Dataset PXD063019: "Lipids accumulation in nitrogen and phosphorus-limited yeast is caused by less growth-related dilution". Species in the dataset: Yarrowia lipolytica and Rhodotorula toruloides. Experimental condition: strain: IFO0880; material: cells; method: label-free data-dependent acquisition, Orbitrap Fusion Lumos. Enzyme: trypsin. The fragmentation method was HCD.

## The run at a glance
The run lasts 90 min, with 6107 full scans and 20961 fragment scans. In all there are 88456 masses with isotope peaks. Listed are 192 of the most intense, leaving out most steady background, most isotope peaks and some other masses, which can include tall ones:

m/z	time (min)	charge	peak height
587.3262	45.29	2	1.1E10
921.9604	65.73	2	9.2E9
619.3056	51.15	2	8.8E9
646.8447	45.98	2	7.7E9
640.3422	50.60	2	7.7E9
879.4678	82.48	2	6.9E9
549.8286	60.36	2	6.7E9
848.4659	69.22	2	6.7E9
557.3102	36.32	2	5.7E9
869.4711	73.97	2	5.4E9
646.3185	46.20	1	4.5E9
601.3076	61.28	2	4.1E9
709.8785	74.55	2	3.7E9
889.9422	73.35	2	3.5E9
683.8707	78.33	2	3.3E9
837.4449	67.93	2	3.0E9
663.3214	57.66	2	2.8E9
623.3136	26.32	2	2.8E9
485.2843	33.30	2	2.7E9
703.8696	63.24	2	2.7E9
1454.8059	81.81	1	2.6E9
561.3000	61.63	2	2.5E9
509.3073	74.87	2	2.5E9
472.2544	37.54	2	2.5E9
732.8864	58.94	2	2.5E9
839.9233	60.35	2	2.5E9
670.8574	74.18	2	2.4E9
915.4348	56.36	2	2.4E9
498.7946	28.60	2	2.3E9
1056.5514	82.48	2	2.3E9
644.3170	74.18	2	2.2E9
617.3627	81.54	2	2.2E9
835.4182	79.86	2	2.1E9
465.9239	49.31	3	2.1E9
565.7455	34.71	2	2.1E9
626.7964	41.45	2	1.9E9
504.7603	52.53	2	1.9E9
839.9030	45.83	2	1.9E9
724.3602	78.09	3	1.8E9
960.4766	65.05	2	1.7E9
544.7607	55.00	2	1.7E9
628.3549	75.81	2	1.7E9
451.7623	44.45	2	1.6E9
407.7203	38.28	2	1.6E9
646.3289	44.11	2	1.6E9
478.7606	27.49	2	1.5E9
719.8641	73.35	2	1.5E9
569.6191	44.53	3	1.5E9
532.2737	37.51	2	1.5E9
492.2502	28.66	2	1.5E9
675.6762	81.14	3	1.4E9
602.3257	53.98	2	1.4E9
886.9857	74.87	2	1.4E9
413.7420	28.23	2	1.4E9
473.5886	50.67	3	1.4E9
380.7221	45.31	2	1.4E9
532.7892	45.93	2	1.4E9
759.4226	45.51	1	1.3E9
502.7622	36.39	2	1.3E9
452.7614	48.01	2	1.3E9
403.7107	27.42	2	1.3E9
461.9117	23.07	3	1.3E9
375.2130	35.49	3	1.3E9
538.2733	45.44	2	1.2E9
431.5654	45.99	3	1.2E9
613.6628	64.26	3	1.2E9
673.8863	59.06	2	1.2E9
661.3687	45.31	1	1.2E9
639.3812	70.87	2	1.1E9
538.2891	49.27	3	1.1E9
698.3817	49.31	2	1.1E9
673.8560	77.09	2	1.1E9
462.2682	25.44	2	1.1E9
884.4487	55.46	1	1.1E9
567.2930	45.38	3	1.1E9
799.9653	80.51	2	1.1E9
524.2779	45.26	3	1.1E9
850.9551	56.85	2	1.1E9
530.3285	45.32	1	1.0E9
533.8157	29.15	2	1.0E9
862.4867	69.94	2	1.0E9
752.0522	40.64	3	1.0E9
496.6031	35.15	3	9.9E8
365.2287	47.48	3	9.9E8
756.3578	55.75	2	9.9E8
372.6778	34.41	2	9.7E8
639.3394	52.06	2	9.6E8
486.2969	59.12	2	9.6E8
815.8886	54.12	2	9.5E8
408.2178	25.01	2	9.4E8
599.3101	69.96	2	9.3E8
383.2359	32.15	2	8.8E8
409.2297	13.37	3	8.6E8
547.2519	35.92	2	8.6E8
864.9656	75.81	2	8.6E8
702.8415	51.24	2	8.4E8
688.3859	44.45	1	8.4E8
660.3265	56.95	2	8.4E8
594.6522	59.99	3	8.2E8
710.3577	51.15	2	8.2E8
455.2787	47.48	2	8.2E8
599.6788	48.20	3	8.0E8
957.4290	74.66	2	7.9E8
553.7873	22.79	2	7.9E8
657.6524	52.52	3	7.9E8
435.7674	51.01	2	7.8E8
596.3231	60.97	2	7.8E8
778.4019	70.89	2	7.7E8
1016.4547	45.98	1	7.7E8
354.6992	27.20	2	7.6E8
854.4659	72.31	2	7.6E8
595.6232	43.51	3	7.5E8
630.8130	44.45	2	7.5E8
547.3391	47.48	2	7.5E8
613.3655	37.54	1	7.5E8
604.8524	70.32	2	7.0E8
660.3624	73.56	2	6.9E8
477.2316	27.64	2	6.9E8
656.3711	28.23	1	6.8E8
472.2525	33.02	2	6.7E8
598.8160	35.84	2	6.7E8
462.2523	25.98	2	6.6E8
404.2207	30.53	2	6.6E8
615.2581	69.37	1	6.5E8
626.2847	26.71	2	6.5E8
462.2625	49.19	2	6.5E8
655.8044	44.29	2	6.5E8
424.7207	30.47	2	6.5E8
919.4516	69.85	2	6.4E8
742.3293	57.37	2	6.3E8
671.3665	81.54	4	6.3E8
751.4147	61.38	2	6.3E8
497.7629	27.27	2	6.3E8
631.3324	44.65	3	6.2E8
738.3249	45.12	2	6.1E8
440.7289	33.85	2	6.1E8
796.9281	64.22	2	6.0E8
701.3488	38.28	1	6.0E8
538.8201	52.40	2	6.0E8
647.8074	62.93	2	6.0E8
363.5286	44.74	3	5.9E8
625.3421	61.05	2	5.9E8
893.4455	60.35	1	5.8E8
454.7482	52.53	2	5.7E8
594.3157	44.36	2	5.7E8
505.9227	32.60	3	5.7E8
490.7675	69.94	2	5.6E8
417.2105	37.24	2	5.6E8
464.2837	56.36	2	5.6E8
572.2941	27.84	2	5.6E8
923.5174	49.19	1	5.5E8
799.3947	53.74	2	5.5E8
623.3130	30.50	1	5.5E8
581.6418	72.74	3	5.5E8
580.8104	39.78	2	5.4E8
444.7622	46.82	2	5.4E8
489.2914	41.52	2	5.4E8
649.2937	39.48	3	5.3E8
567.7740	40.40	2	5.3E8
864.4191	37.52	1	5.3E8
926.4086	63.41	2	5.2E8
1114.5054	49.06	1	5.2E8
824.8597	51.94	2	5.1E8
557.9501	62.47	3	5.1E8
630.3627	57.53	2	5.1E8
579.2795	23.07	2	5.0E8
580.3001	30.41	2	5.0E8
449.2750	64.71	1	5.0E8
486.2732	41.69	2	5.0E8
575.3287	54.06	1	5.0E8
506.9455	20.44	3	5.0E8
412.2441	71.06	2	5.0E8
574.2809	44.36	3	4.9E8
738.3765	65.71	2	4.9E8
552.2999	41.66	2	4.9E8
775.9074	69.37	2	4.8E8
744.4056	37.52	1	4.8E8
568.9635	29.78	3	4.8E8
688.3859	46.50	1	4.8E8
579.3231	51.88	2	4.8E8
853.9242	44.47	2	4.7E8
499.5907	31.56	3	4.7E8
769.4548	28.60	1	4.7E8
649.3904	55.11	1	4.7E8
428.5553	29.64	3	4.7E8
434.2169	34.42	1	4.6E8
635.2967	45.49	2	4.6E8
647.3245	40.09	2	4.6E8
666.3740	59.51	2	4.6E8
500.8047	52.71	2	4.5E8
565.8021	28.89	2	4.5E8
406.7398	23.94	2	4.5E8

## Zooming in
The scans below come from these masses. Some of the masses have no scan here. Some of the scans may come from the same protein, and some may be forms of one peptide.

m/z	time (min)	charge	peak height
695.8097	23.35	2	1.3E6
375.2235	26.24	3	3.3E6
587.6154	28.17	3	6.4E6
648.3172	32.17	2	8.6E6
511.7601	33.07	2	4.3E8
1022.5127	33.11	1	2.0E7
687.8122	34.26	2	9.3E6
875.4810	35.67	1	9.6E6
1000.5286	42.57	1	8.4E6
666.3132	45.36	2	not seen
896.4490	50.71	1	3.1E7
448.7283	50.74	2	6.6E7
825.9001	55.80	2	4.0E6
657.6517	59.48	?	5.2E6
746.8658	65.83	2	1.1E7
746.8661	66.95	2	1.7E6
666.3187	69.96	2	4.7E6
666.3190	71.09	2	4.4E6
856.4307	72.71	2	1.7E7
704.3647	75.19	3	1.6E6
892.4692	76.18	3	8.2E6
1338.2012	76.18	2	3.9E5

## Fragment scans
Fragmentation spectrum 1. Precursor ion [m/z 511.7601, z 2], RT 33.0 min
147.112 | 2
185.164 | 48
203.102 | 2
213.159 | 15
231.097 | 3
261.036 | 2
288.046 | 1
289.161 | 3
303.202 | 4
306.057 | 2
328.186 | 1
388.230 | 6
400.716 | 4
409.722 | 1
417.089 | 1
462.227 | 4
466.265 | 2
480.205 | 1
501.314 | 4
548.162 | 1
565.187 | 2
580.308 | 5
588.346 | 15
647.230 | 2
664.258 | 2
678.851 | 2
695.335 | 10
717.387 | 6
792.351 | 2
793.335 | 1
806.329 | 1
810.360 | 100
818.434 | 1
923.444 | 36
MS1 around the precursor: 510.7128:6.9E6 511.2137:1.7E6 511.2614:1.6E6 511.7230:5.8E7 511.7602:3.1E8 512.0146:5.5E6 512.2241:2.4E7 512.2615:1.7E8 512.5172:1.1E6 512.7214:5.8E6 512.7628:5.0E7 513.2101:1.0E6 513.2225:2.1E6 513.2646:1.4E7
Best match: VLDDNYGVK
ID confidence: confident, 99%
Protein: (2E,6E)-farnesyl diphosphate synthase (FGENESH: predicted gene_3.177, A0A0K3CBF5)
Fragment matches: 147.112 (y1 +K) | 303.202 (y3 +GV) | 466.265 (y4 +Y) | 580.308 (y5 +N) | 695.335 (y6 +D) | 810.360 (y7 +D) | 923.444 (y8 +L) | 462.227 (y8^2) | 213.159 (b2 +VL) | 328.186 (b3 +D) | 792.351 (y7-H2O) | 793.335 (y7-NH3) | 185.164 (a2)

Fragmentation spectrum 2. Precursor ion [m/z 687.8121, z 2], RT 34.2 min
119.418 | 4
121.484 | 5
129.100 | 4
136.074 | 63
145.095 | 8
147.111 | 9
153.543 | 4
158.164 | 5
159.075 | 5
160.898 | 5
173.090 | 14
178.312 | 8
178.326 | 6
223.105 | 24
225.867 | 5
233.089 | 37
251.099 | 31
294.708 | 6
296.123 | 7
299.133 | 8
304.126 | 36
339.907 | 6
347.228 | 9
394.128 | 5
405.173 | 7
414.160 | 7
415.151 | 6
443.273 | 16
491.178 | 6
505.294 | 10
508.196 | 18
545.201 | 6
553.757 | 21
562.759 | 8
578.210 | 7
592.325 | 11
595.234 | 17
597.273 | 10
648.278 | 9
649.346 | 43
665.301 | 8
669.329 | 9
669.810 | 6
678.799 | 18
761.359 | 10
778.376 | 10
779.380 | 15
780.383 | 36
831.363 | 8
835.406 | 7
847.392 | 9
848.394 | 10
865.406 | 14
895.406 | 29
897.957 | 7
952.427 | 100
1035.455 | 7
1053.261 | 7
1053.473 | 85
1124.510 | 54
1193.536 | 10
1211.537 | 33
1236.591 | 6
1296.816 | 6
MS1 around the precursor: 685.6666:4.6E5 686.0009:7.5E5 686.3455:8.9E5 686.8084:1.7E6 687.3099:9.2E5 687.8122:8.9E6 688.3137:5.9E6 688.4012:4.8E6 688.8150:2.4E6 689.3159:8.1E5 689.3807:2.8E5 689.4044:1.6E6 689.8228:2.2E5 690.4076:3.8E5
Best match: YSATGDMGSSASLK
ID confidence: confident, 99%
Protein: Uncharacterized protein (FGENESH: predicted gene_17.107, A0A0K3CQX3)
Fragment matches: 147.111 (y1 +K) | 347.228 (y3 +SL) | 505.294 (y5 +SA) | 592.325 (y6 +S) | 649.346 (y7 +G) | 780.383 (y8 +M) | 895.406 (y9 +D) | 952.427 (y10 +G) | 1053.473 (y11 +T) | 1124.510 (y12 +A) | 562.759 (y12^2) | 1211.537 (y13 +S) | 251.099 (b2 +YS) | 595.234 (b6) | 129.100 (y1-H2O) | 1035.455 (y11-H2O) | 553.757 (y12-H2O^2) | 1193.536 (y13-H2O) | 597.273 (y13-H2O^2) | 233.089 (b2-H2O) | 304.126 (b3-H2O) | 405.173 (b4-H2O) | 223.105 (a2) | 678.799 (precursor-H2O^2) | 145.095 (internal AT-CO) | 159.075 (internal SA) | 173.090 (internal AT) | 136.074 (imm Y)

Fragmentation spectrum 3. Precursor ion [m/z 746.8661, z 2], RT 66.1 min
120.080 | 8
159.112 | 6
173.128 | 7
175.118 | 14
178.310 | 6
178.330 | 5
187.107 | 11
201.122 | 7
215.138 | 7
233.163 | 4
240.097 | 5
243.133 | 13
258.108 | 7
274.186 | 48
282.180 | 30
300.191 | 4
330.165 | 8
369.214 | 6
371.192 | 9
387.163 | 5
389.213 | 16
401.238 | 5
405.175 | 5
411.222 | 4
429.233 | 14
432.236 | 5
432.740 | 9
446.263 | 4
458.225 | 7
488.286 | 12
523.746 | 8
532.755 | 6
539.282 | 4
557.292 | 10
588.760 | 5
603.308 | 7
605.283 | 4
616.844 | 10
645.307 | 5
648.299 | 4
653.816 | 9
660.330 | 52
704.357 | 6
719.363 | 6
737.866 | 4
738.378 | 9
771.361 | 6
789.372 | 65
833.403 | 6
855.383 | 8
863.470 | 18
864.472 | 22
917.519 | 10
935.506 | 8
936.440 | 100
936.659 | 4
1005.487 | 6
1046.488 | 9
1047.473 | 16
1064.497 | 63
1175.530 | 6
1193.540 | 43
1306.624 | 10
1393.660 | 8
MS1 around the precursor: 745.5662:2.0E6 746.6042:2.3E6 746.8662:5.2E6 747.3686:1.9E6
Best match: VSLEQFEGDVDVR
ID confidence: confident, 99%
Protein: Translation initiation factor eIF2B subunit epsilon (FGENESH: predicted gene_17.104, A0A0K3CS94)
Fragment matches: 175.118 (y1 +R) | 274.186 (y2 +V) | 389.213 (y3 +D) | 488.286 (y4 +V) | 603.308 (y5 +D) | 660.330 (y6 +G) | 789.372 (y7 +E) | 936.440 (y8 +F) | 1064.497 (y9 +Q) | 532.755 (y9^2) | 1193.540 (y10 +E) | 1306.624 (y11 +L) | 653.816 (y11^2) | 1393.660 (y12 +S) | 187.107 (b2 +VS) | 300.191 (b3 +L) | 429.233 (b4 +E) | 557.292 (b5 +Q) | 704.357 (b6 +F) | 833.403 (b7 +E) | 771.361 (y7-H2O) | 1046.488 (y9-H2O) | 1047.473 (y9-NH3) | 523.746 (y9-H2O^2) | 1175.530 (y10-H2O) | 588.760 (y10-NH3^2) | 645.307 (y11-NH3^2) | 282.180 (b3-H2O) | 411.222 (b4-H2O) | 539.282 (b5-H2O) | 159.112 (a2) | 401.238 (a4) | 737.866 (precursor-H2O^2) | 173.128 (internal SL-CO) | 201.122 (internal SL) | 215.138 (internal LE-CO) | 240.097 (internal EQ-H2O) | 243.133 (internal LE) | 258.108 (internal EQ) | 330.165 (internal SLE) | 371.192 (internal LEQ) | 387.163 (internal EQF-H2O) | 405.175 (internal EQF) | 458.225 (internal SLEQ) | 120.080 (imm F)

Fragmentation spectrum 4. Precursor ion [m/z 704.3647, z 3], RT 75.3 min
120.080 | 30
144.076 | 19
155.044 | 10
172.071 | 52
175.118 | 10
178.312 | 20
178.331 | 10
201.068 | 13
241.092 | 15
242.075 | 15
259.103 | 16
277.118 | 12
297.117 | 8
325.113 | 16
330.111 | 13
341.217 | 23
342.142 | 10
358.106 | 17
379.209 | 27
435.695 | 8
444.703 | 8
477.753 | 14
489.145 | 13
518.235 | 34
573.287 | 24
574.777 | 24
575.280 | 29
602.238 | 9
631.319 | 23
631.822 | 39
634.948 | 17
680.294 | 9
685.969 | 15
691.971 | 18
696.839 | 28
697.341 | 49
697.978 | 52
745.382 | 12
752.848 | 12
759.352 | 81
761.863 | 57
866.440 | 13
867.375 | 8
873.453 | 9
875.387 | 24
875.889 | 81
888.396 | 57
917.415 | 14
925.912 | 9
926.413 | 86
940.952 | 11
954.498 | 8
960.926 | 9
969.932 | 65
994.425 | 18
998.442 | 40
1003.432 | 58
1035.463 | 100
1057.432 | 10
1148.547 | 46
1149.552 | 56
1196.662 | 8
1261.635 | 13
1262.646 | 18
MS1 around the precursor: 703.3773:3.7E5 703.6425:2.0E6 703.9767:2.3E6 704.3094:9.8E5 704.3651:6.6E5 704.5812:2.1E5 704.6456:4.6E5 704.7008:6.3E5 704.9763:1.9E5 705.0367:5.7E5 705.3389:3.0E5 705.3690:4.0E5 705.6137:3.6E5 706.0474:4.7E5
Best match: RDLGGLVDGAAAAAQALQEER
ID confidence: tentative, 50%
Protein: BY PROTMAP: gi|472586274|gb|EMS23802.1| heat shock transcription factor [Rhodosporidium toruloides NP11] gi|647397640|emb|CDR40844.1| RHTO0S05e07866g1_1 [Rhodosporidium toruloides] (FGENESH: predicted gene_12.184, A0A0K3CMF8), if the peptide is right
Fragment matches: 175.118 (y1 +R) | 745.382 (y6) | 954.498 (b10) | 477.753 (b10^2) | 866.440 (b9-NH3)
Probable co-eluting peptide: NGSTC[+125.0477]EMILFEGEGHGFR, charge 3, m/z 703.64; its peaks: 172.071 (b2) | 259.103 (b3) | 379.209 (y3) | 573.287 (y5) | 759.352 (y7) | 888.396 (y8) | 1035.463 (y9) | 1148.547 (y10) | 1261.635 (y11)

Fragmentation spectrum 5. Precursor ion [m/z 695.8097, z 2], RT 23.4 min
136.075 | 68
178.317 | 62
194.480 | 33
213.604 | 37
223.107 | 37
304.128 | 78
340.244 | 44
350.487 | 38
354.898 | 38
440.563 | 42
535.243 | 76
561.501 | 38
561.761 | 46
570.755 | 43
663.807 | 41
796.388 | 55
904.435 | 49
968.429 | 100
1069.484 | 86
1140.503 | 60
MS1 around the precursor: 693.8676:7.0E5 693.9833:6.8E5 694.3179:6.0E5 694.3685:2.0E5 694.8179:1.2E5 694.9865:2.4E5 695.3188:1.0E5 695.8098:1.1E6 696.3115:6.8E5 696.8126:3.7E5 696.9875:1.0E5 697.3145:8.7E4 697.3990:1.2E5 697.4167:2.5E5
Against scan 2, this peptide measures about 16.00 Da heavier. Shifted by that mass, divided by the ion's charge: that scan's y8 to 796.388, y10 to 968.429, y11 to 1069.484, y12 to 1140.503, y12^2 to 570.755.
Best match: YSATGDM[+15.9949]GSSASLK
ID confidence: fairly confident, 90%
Protein: Uncharacterized protein (FGENESH: predicted gene_17.107, A0A0K3CQX3)
Fragment matches: 796.388 (y8) | 968.429 (y10 +GD) | 1069.484 (y11 +T) | 535.243 (y11^2) | 1140.503 (y12 +A) | 570.755 (y12^2) | 904.435 (y10-CH4SO) | 561.761 (y12-H2O^2) | 304.128 (b3-H2O) | 223.107 (a2) | 663.807 (precursor-CH4SO^2) | 136.075 (imm Y)

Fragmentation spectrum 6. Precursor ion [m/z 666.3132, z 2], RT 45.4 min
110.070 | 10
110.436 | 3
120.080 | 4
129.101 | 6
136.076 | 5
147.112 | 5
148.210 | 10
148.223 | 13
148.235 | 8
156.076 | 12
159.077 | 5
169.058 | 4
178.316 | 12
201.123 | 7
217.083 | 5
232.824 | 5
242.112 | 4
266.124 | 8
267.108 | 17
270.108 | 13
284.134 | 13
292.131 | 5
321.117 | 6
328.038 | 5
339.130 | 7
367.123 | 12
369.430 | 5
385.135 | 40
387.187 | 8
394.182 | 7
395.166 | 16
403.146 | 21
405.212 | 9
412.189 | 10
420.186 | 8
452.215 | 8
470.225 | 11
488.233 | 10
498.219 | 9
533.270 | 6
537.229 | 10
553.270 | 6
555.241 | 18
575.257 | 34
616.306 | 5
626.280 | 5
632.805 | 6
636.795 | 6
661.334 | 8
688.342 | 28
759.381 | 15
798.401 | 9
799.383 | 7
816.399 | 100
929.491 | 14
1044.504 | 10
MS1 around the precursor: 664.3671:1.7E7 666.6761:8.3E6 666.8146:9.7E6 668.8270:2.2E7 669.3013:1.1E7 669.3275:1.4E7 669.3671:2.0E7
Best match: EGTDIGAIYQQH
ID confidence: confident, 99%
Protein: BY PROTMAP: gi|472585814|gb|EMS23356.1| glycosyltransferase family 2 protein [Rhodosporidium toruloides NP11] gi|647395792|emb|CDR37496.1| RHTO0S02e15588g1_1 [Rhodosporidium toruloides] (FGENESH: predicted gene_5.19, A0A0K3CCH1)
Fragment matches: 156.076 (y1 +H) | 284.134 (y2 +Q) | 412.189 (y3 +Q) | 575.257 (y4 +Y) | 688.342 (y5 +I) | 759.381 (y6 +A) | 816.399 (y7 +G) | 929.491 (y8 +I) | 1044.504 (y9 +D) | 403.146 (b4) | 266.124 (y2-H2O) | 267.108 (y2-NH3) | 394.182 (y3-H2O) | 395.166 (y3-NH3) | 799.383 (y7-NH3) | 169.058 (b2-H2O) | 270.108 (b3-H2O) | 385.135 (b4-H2O) | 498.219 (b5-H2O) | 555.241 (b6-H2O) | 626.280 (b7-H2O) | 159.077 (a2) | 217.083 (internal TD) | 292.131 (internal YQ) | 387.187 (internal GTDI) | 405.212 (internal IYQ) | 420.186 (internal YQQ) | 533.270 (internal IYQQ) | 110.070 (imm H) | 136.076 (imm Y)

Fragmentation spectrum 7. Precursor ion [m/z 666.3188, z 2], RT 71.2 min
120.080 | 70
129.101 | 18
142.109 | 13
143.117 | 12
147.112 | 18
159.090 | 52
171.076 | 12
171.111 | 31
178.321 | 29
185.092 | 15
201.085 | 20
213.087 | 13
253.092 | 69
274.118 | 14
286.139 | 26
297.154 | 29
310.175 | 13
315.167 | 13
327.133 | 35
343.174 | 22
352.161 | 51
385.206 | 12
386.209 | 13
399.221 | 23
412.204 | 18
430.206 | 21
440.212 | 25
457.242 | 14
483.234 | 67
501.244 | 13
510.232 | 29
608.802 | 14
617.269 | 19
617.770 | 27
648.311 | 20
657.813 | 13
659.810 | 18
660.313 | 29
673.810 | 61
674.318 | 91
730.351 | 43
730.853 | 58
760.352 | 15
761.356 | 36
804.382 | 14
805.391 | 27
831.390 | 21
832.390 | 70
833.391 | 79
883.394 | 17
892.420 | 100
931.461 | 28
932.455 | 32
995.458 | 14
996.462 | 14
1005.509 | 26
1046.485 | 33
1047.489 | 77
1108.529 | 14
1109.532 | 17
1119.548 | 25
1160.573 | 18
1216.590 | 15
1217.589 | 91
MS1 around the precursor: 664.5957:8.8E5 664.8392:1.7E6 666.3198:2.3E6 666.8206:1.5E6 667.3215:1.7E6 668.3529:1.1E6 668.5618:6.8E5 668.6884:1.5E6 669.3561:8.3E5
Best match: DPNLSMSC[+125.0477]IVK
ID confidence: confident, 99%
Protein: Translation initiation factor eIF2B subunit epsilon (FGENESH: predicted gene_17.104, A0A0K3CS94)
Fragment matches: 147.112 (y1 +K) | 805.391 (y6) | 892.420 (y7 +S) | 1005.509 (y8 +L) | 1119.548 (y9 +N) | 1216.590 (y10 +P) | 608.802 (y10^2) | 213.087 (b2 +DP) | 327.133 (b3 +N) | 440.212 (b4 +L) | 129.101 (y1-H2O) | 185.092 (a2) | 657.813 (precursor-NH3^2)

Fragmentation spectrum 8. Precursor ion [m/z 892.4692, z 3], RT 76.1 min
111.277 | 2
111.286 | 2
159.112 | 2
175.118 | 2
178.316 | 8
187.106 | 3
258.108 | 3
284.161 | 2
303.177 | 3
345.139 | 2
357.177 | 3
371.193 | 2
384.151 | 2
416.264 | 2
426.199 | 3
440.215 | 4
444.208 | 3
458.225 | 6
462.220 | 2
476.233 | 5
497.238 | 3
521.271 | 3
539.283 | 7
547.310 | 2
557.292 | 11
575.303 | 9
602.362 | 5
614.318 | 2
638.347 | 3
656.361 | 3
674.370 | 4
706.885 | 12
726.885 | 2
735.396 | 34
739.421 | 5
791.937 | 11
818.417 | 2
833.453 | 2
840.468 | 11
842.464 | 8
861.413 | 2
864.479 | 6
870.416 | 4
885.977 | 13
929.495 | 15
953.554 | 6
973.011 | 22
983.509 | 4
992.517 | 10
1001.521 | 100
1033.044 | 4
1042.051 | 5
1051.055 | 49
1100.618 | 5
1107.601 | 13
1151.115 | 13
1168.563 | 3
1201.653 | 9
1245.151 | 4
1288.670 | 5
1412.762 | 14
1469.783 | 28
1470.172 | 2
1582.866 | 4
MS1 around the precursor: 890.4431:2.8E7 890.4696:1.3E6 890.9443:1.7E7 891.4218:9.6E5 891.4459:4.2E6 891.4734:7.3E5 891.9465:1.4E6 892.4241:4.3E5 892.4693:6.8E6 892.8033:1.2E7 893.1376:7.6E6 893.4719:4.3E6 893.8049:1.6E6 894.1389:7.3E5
Best match: VSSTSLVGSSSTIGPNTFITHSVLGAR
ID confidence: confident, 99%
Protein: Translation initiation factor eIF2B subunit epsilon (FGENESH: predicted gene_17.104, A0A0K3CS94)
Fragment matches: 175.118 (y1 +R) | 303.177 (y3 +GA) | 416.264 (y4 +L) | 602.362 (y6 +SV) | 739.421 (y7 +H) | 840.468 (y8 +T) | 953.554 (y9 +I) | 1100.618 (y10 +F) | 1412.762 (y13 +PNT) | 706.885 (y13^2) | 1469.783 (y14 +G) | 735.396 (y14^2) | 1582.866 (y15 +I) | 791.937 (y15^2) | 842.464 (y16^2 +T) | 885.977 (y17^2 +S) | 929.495 (y18^2 +S) | 973.011 (y19^2 +S) | 1001.521 (y20^2 +G) | 1051.055 (y21^2 +V) | 1107.601 (y22^2 +L) | 1151.115 (y23^2 +S) | 1245.151 (y25^2 +ST) | 1288.670 (y26^2 +S) | 187.106 (b2 +VS) | 462.220 (b5 +STS) | 575.303 (b6 +L) | 674.370 (b7 +V) | 818.417 (b9 +GS) | 726.885 (y14-NH3^2) | 833.453 (y16-H2O^2) | 992.517 (y20-H2O^2) | 1042.051 (y21-H2O^2) | 357.177 (b4-H2O) | 444.208 (b5-H2O) | 557.292 (b6-H2O) | 656.361 (b7-H2O) | 159.112 (a2) | 547.310 (a6)

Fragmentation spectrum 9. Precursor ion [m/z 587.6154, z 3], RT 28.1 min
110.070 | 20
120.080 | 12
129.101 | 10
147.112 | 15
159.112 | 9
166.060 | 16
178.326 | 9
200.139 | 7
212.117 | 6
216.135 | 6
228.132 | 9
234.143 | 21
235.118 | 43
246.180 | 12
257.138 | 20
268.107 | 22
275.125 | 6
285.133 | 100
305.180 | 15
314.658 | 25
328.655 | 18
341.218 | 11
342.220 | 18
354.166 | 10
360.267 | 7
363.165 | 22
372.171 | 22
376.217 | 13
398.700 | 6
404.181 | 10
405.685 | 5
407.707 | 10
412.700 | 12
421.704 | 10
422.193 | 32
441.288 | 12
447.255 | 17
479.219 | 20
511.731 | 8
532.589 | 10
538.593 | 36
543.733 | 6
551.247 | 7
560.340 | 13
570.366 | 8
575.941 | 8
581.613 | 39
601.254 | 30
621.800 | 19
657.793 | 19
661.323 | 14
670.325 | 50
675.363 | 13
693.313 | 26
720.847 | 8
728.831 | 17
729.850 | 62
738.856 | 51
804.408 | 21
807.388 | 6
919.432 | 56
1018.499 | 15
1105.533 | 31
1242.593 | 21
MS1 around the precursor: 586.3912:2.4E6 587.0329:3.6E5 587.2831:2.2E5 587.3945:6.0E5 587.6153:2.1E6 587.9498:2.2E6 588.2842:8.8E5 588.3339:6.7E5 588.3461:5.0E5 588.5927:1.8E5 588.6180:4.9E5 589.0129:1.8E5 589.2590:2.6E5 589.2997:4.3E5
Best match: FHHPHSVDEDLAAASK
ID confidence: confident, 99%
Protein: Uncharacterized protein (FGENESH: predicted gene_3.524, A0A0K3CC66)
Fragment matches: 147.112 (y1 +K) | 234.143 (y2 +S) | 305.180 (y3 +A) | 376.217 (y4 +A) | 447.255 (y5 +A) | 560.340 (y6 +L) | 675.363 (y7 +D) | 804.408 (y8 +E) | 919.432 (y9 +D) | 1018.499 (y10 +V) | 1105.533 (y11 +S) | 1242.593 (y12 +H) | 621.800 (y12^2) | 670.325 (y13^2 +P) | 738.856 (y14^2 +H) | 807.388 (y15^2 +H) | 538.593 (y15^3) | 285.133 (b2 +FH) | 422.193 (b3 +H) | 328.655 (b5^2 +PH) | 372.171 (b6^2 +S) | 421.704 (b7^2 +V) | 479.219 (b8^2 +D) | 543.733 (b9^2 +E) | 601.254 (b10^2 +D) | 657.793 (b11^2 +L) | 693.313 (b12^2 +A) | 728.831 (b13^2 +A) | 129.101 (y1-H2O) | 216.135 (y2-H2O) | 661.323 (y13-H2O^2) | 729.850 (y14-H2O^2) | 404.181 (b3-H2O) | 363.165 (b6-H2O^2) | 412.700 (b7-H2O^2) | 257.138 (a2) | 581.613 (precursor-H2O^3) | 235.118 (internal HP) | 275.125 (internal HH) | 110.070 (imm H) | 120.080 (imm F)

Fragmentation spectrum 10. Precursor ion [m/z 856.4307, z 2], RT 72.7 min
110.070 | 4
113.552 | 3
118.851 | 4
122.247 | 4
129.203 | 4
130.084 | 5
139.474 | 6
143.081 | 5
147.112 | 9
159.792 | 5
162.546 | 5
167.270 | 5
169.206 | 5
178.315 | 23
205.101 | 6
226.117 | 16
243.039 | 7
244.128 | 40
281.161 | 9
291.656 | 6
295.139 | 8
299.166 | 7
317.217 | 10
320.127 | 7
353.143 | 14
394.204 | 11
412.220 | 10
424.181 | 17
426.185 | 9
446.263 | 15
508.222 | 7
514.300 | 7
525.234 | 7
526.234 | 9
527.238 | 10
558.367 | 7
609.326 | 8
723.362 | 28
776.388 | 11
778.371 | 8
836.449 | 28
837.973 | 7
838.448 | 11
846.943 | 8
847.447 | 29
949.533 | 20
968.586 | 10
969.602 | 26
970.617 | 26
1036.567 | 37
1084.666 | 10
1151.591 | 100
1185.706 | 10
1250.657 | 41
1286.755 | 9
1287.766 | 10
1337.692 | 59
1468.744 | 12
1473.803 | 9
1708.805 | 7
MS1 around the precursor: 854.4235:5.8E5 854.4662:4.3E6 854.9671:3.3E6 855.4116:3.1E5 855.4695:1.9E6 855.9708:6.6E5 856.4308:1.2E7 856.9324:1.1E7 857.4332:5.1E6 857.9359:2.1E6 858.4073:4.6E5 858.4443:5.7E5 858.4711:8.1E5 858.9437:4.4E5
Best match: AATMSVDSLINYEAVK
ID confidence: confident, 99%
Protein: Iron-sulfur clusters transporter ATM1, mitochondrial (FGENESH: predicted gene_6.477, A0A0K3CD79)
Fragment matches: 147.112 (y1 +K) | 317.217 (y3 +AV) | 446.263 (y4 +E) | 609.326 (y5 +Y) | 723.362 (y6 +N) | 836.449 (y7 +I) | 949.533 (y8 +L) | 1036.567 (y9 +S) | 1151.591 (y10 +D) | 1250.657 (y11 +V) | 1337.692 (y12 +S) | 1468.744 (y13 +M) | 143.081 (b2 +AA) | 244.128 (b3 +T) | 130.084 (y1-NH3) | 776.388 (y14-H2O^2) | 226.117 (b3-H2O) | 320.127 (internal TMS)

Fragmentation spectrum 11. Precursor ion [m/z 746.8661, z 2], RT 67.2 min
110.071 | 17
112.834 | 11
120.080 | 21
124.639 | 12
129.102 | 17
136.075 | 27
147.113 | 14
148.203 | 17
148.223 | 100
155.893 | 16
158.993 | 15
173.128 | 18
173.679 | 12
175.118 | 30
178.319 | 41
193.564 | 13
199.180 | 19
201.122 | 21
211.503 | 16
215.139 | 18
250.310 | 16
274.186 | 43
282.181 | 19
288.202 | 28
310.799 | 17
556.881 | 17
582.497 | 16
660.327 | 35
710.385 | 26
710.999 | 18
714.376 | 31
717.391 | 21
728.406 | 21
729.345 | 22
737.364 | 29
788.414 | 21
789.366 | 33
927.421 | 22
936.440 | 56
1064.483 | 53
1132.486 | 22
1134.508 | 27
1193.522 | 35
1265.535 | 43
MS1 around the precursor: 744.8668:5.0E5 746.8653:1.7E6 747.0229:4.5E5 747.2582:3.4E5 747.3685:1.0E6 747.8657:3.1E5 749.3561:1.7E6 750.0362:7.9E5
The same precursor as scan 3. The peaks in common include scan 3's y1, y2, y6, y7, y8, y9 and y10.
Best match: VSLEQFEGDVDVR
ID confidence: confident, 99%
Protein: Translation initiation factor eIF2B subunit epsilon (FGENESH: predicted gene_17.104, A0A0K3CS94)
Fragment matches: 175.118 (y1 +R) | 274.186 (y2 +V) | 660.327 (y6) | 789.366 (y7 +E) | 936.440 (y8 +F) | 1064.483 (y9 +Q) | 1193.522 (y10 +E) | 282.181 (b3-H2O) | 120.080 (imm F)

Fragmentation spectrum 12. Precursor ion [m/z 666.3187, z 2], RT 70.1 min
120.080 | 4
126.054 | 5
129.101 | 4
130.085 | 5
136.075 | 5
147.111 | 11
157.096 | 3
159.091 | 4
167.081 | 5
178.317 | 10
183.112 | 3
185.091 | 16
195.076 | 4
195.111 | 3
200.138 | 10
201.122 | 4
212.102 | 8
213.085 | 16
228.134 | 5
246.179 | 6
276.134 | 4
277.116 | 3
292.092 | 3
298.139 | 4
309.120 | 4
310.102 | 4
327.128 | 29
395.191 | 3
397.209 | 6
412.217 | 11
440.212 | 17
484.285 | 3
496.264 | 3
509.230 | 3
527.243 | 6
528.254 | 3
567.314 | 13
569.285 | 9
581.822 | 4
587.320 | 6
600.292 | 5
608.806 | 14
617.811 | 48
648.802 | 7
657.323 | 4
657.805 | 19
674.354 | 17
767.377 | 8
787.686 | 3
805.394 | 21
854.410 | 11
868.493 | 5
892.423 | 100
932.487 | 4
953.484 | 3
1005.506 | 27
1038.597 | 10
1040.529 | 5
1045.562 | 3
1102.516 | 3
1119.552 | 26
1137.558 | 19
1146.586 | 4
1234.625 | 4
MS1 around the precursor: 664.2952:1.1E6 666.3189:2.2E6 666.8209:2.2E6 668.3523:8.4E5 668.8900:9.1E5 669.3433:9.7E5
Same precursor as scan 7. Shared peaks include scan 7's b3, b4, y1, y6, y7, y8, y9 and y10^2.
Best match: DPNLSMSC[+125.0477]IVK
ID confidence: confident, 99%
Protein: Translation initiation factor eIF2B subunit epsilon (FGENESH: predicted gene_17.104, A0A0K3CS94)
Fragment matches: 147.111 (y1 +K) | 246.179 (y2 +V) | 587.320 (y4 +C[+125.0477]I) | 674.354 (y5 +S) | 805.394 (y6 +M) | 892.423 (y7 +S) | 1005.506 (y8 +L) | 1119.552 (y9 +N) | 608.806 (y10^2 +P) | 213.085 (b2 +DP) | 327.128 (b3 +N) | 440.212 (b4 +L) | 527.243 (b5 +S) | 129.101 (y1-H2O) | 130.085 (y1-NH3) | 1102.516 (y9-NH3) | 600.292 (y10-NH3^2) | 195.076 (b2-H2O) | 309.120 (b3-H2O) | 310.102 (b3-NH3) | 509.230 (b5-H2O) | 185.091 (a2) | 412.217 (a4) | 657.323 (precursor-H2O^2) | 657.805 (precursor-NH3^2) | 183.112 (internal LS-H2O) | 200.138 (internal NL-CO) | 201.122 (internal LS) | 212.102 (internal PN) | 228.134 (internal NL)

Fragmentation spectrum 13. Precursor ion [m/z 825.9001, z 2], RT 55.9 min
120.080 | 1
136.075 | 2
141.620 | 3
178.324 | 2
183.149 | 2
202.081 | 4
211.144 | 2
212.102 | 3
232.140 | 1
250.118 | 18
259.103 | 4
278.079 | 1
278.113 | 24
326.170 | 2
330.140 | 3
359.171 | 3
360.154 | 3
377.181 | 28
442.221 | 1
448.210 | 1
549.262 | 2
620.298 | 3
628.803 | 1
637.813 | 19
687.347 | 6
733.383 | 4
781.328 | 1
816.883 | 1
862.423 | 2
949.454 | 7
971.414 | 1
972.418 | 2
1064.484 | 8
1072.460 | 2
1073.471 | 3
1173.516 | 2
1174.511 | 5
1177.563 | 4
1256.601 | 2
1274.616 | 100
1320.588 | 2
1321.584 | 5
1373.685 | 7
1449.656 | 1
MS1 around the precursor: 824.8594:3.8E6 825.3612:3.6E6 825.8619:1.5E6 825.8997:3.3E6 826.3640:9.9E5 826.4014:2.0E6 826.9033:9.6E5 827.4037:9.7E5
Best match: NYVPLDSELATSEGR
ID confidence: confident, 99%
Protein: BY PROTMAP: gi|472585814|gb|EMS23356.1| glycosyltransferase family 2 protein [Rhodosporidium toruloides NP11] gi|647395792|emb|CDR37496.1| RHTO0S02e15588g1_1 [Rhodosporidium toruloides] (FGENESH: predicted gene_5.19, A0A0K3CCH1)
Fragment matches: 232.140 (y2 +GR) | 448.210 (y4 +SE) | 549.262 (y5 +T) | 620.298 (y6 +A) | 733.383 (y7 +L) | 862.423 (y8 +E) | 949.454 (y9 +S) | 1064.484 (y10 +D) | 1177.563 (y11 +L) | 1274.616 (y12 +P) | 637.813 (y12^2) | 1373.685 (y13 +V) | 687.347 (y13^2) | 278.113 (b2 +NY) | 377.181 (b3 +V) | 1256.601 (y12-H2O) | 628.803 (y12-H2O^2) | 359.171 (b3-H2O) | 360.154 (b3-NH3) | 250.118 (a2) | 183.149 (internal PL-CO) | 211.144 (internal PL) | 326.170 (internal PLD) | 136.075 (imm Y)

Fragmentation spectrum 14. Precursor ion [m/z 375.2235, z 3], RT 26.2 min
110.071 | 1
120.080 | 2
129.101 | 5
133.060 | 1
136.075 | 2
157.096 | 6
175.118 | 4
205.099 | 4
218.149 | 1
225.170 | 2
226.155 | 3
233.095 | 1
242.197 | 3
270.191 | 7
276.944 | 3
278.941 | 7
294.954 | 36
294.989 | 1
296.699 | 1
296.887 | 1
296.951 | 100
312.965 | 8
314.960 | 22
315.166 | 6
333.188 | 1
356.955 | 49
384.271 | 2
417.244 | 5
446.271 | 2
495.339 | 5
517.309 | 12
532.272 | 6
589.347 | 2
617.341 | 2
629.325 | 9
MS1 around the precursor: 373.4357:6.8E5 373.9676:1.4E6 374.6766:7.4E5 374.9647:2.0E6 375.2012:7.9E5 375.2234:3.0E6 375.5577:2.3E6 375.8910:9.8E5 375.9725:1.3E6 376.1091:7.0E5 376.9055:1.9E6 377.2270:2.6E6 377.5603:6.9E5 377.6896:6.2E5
Best match: RIPKPDLER
ID confidence: fairly confident, 90%
Protein: Zn(2)-C6 fungal-type domain-containing protein (AAT19DRAFT_16354, A0A2T0A354)
Fragment matches: 175.118 (y1 +R) | 417.244 (y3 +LE) | 532.272 (y4 +D) | 629.325 (y5 +P) | 315.166 (y5^2) | 270.191 (b2 +RI) | 495.339 (b4 +PK) | 296.699 (b5^2 +P) | 242.197 (a2)

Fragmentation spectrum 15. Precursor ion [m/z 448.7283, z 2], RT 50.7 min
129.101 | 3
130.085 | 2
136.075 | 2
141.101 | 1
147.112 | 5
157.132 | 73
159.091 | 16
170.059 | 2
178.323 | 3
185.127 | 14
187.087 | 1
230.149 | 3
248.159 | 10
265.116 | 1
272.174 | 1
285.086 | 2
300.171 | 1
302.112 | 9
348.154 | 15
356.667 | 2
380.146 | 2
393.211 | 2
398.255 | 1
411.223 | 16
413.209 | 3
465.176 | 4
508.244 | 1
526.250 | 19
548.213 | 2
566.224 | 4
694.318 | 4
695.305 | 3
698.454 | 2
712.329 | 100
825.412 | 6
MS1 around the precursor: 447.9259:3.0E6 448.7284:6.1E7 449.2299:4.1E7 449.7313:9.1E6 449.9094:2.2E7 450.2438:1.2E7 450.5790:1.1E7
Best match: ALWDYTK
ID confidence: confident, 99%
Protein: SH3 domain-containing protein (AAT19DRAFT_11225, A0A2S9ZXI8)
Fragment matches: 147.112 (y1 +K) | 248.159 (y2 +T) | 411.223 (y3 +Y) | 526.250 (y4 +D) | 712.329 (y5 +W) | 356.667 (y5^2) | 825.412 (y6 +L) | 413.209 (y6^2) | 185.127 (b2 +AL) | 129.101 (y1-H2O) | 130.085 (y1-NH3) | 230.149 (y2-H2O) | 393.211 (y3-H2O) | 694.318 (y5-H2O) | 695.305 (y5-NH3) | 348.154 (y5-NH3^2) | 157.132 (a2) | 265.116 (internal YT) | 272.174 (internal LW-CO) | 300.171 (internal LW) | 302.112 (internal WD) | 380.146 (internal DYT) | 465.176 (internal WDY) | 566.224 (internal WDYT) | 136.075 (imm Y) | 159.091 (imm W)

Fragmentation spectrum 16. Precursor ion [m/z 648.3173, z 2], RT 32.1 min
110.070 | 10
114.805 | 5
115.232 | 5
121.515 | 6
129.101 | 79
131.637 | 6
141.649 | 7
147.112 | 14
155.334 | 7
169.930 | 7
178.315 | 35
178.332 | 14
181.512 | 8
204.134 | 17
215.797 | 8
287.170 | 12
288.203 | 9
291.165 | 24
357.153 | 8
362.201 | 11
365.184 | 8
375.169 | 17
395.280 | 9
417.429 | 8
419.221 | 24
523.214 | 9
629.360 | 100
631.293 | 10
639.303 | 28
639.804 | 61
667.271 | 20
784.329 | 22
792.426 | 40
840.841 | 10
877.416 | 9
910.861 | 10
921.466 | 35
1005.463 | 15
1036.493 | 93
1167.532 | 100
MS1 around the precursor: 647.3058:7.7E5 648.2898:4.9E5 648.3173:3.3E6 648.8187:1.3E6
Best match: KMDEYPLGASGK
ID confidence: confident, 99%
Protein: RHTO0S26e01244g1_1 (RHTO0S_26e01244g, A0A061BN51)
Fragment matches: 147.112 (y1 +K) | 204.134 (y2 +G) | 291.165 (y3 +S) | 362.201 (y4 +A) | 419.221 (y5 +G) | 629.360 (y7 +PL) | 792.426 (y8 +Y) | 921.466 (y9 +E) | 1036.493 (y10 +D) | 1167.532 (y11 +M) | 375.169 (b3 +KMD) | 667.271 (b5 +EY) | 877.416 (b7 +PL) | 1005.463 (b9 +GA) | 129.101 (y1-H2O) | 357.153 (b3-H2O) | 639.303 (precursor-H2O^2) | 639.804 (precursor-NH3^2)

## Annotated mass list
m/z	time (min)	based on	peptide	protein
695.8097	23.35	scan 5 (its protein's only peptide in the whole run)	YSATGDM[+15.9949]GSSASLK	Uncharacterized protein (A0A0K3CQX3) (rests on one peptide)
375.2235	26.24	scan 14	RIPKPDLER	Zn(2)-C6 fungal-type domain-containing protein (A0A2T0A354)
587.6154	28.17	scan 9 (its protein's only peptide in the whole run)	FHHPHSVDEDLAAASK	Uncharacterized protein (A0A0K3CC66) (rests on one peptide)
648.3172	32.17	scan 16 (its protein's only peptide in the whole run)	KMDEYPLGASGK	RHTO0S26e01244g1_1 (A0A061BN51) (rests on one peptide)
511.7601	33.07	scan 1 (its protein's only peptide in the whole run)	VLDDNYGVK	(2E,6E)-farnesyl diphosphate synthase (A0A0K3CBF5) (rests on one peptide)
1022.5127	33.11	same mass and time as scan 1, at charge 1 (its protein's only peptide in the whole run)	VLDDNYGVK	(2E,6E)-farnesyl diphosphate synthase (A0A0K3CBF5) (rests on one peptide)
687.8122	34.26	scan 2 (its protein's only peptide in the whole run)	YSATGDMGSSASLK	Uncharacterized protein (A0A0K3CQX3) (rests on one peptide)
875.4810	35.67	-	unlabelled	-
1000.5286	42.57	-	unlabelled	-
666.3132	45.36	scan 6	EGTDIGAIYQQH	BY PROTMAP: gi|472585814|gb|EMS23356.1| glycosyltransferase family 2 protein [Rhodosporidium toruloides NP11] gi|647395792|emb|CDR37496.1| RHTO0S02e15588g1_1 [Rhodosporidium toruloides] (A0A0K3CCH1)
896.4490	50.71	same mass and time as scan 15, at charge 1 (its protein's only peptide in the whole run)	ALWDYTK	SH3 domain-containing protein (A0A2S9ZXI8) (rests on one peptide)
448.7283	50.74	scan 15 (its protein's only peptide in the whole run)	ALWDYTK	SH3 domain-containing protein (A0A2S9ZXI8) (rests on one peptide)
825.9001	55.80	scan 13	NYVPLDSELATSEGR	BY PROTMAP: gi|472585814|gb|EMS23356.1| glycosyltransferase family 2 protein [Rhodosporidium toruloides NP11] gi|647395792|emb|CDR37496.1| RHTO0S02e15588g1_1 [Rhodosporidium toruloides] (A0A0K3CCH1)
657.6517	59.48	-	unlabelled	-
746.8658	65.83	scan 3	VSLEQFEGDVDVR	Translation initiation factor eIF2B subunit epsilon (A0A0K3CS94)
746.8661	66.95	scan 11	VSLEQFEGDVDVR	Translation initiation factor eIF2B subunit epsilon (A0A0K3CS94)
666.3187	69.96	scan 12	DPNLSMSC[+125.0477]IVK	Translation initiation factor eIF2B subunit epsilon (A0A0K3CS94)
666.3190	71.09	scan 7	DPNLSMSC[+125.0477]IVK	Translation initiation factor eIF2B subunit epsilon (A0A0K3CS94)
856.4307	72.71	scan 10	AATMSVDSLINYEAVK	Iron-sulfur clusters transporter ATM1, mitochondrial (A0A0K3CD79)
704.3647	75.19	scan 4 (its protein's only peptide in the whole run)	RDLGGLVDGAAAAAQALQEER (only a guess)	BY PROTMAP: gi|472586274|gb|EMS23802.1| heat shock transcription factor [Rhodosporidium toruloides NP11] gi|647397640|emb|CDR40844.1| RHTO0S05e07866g1_1 [Rhodosporidium toruloides] (A0A0K3CMF8), if the peptide is right (rests on one peptide)
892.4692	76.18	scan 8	VSSTSLVGSSSTIGPNTFITHSVLGAR	Translation initiation factor eIF2B subunit epsilon (A0A0K3CS94)
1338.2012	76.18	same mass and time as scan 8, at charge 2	VSSTSLVGSSSTIGPNTFITHSVLGAR	Translation initiation factor eIF2B subunit epsilon (A0A0K3CS94)

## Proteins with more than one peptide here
- Scans 3, 7, 8, 11 and 12: 3 peptides of Translation initiation factor eIF2B subunit epsilon (FGENESH: predicted gene_17.104, A0A0K3CS94). These scans cover residues 165-175, 356-382 and 448-460 of its 729 residues.
- Scans 6 and 13: 2 peptides of BY PROTMAP: gi|472585814|gb|EMS23356.1| glycosyltransferase family 2 protein [Rhodosporidium toruloides NP11] gi|647395792|emb|CDR37496.1| RHTO0S02e15588g1_1 [Rhodosporidium toruloides] (FGENESH: predicted gene_5.19, A0A0K3CCH1). These scans cover residues 147-158 and 365-379 of its 470 residues.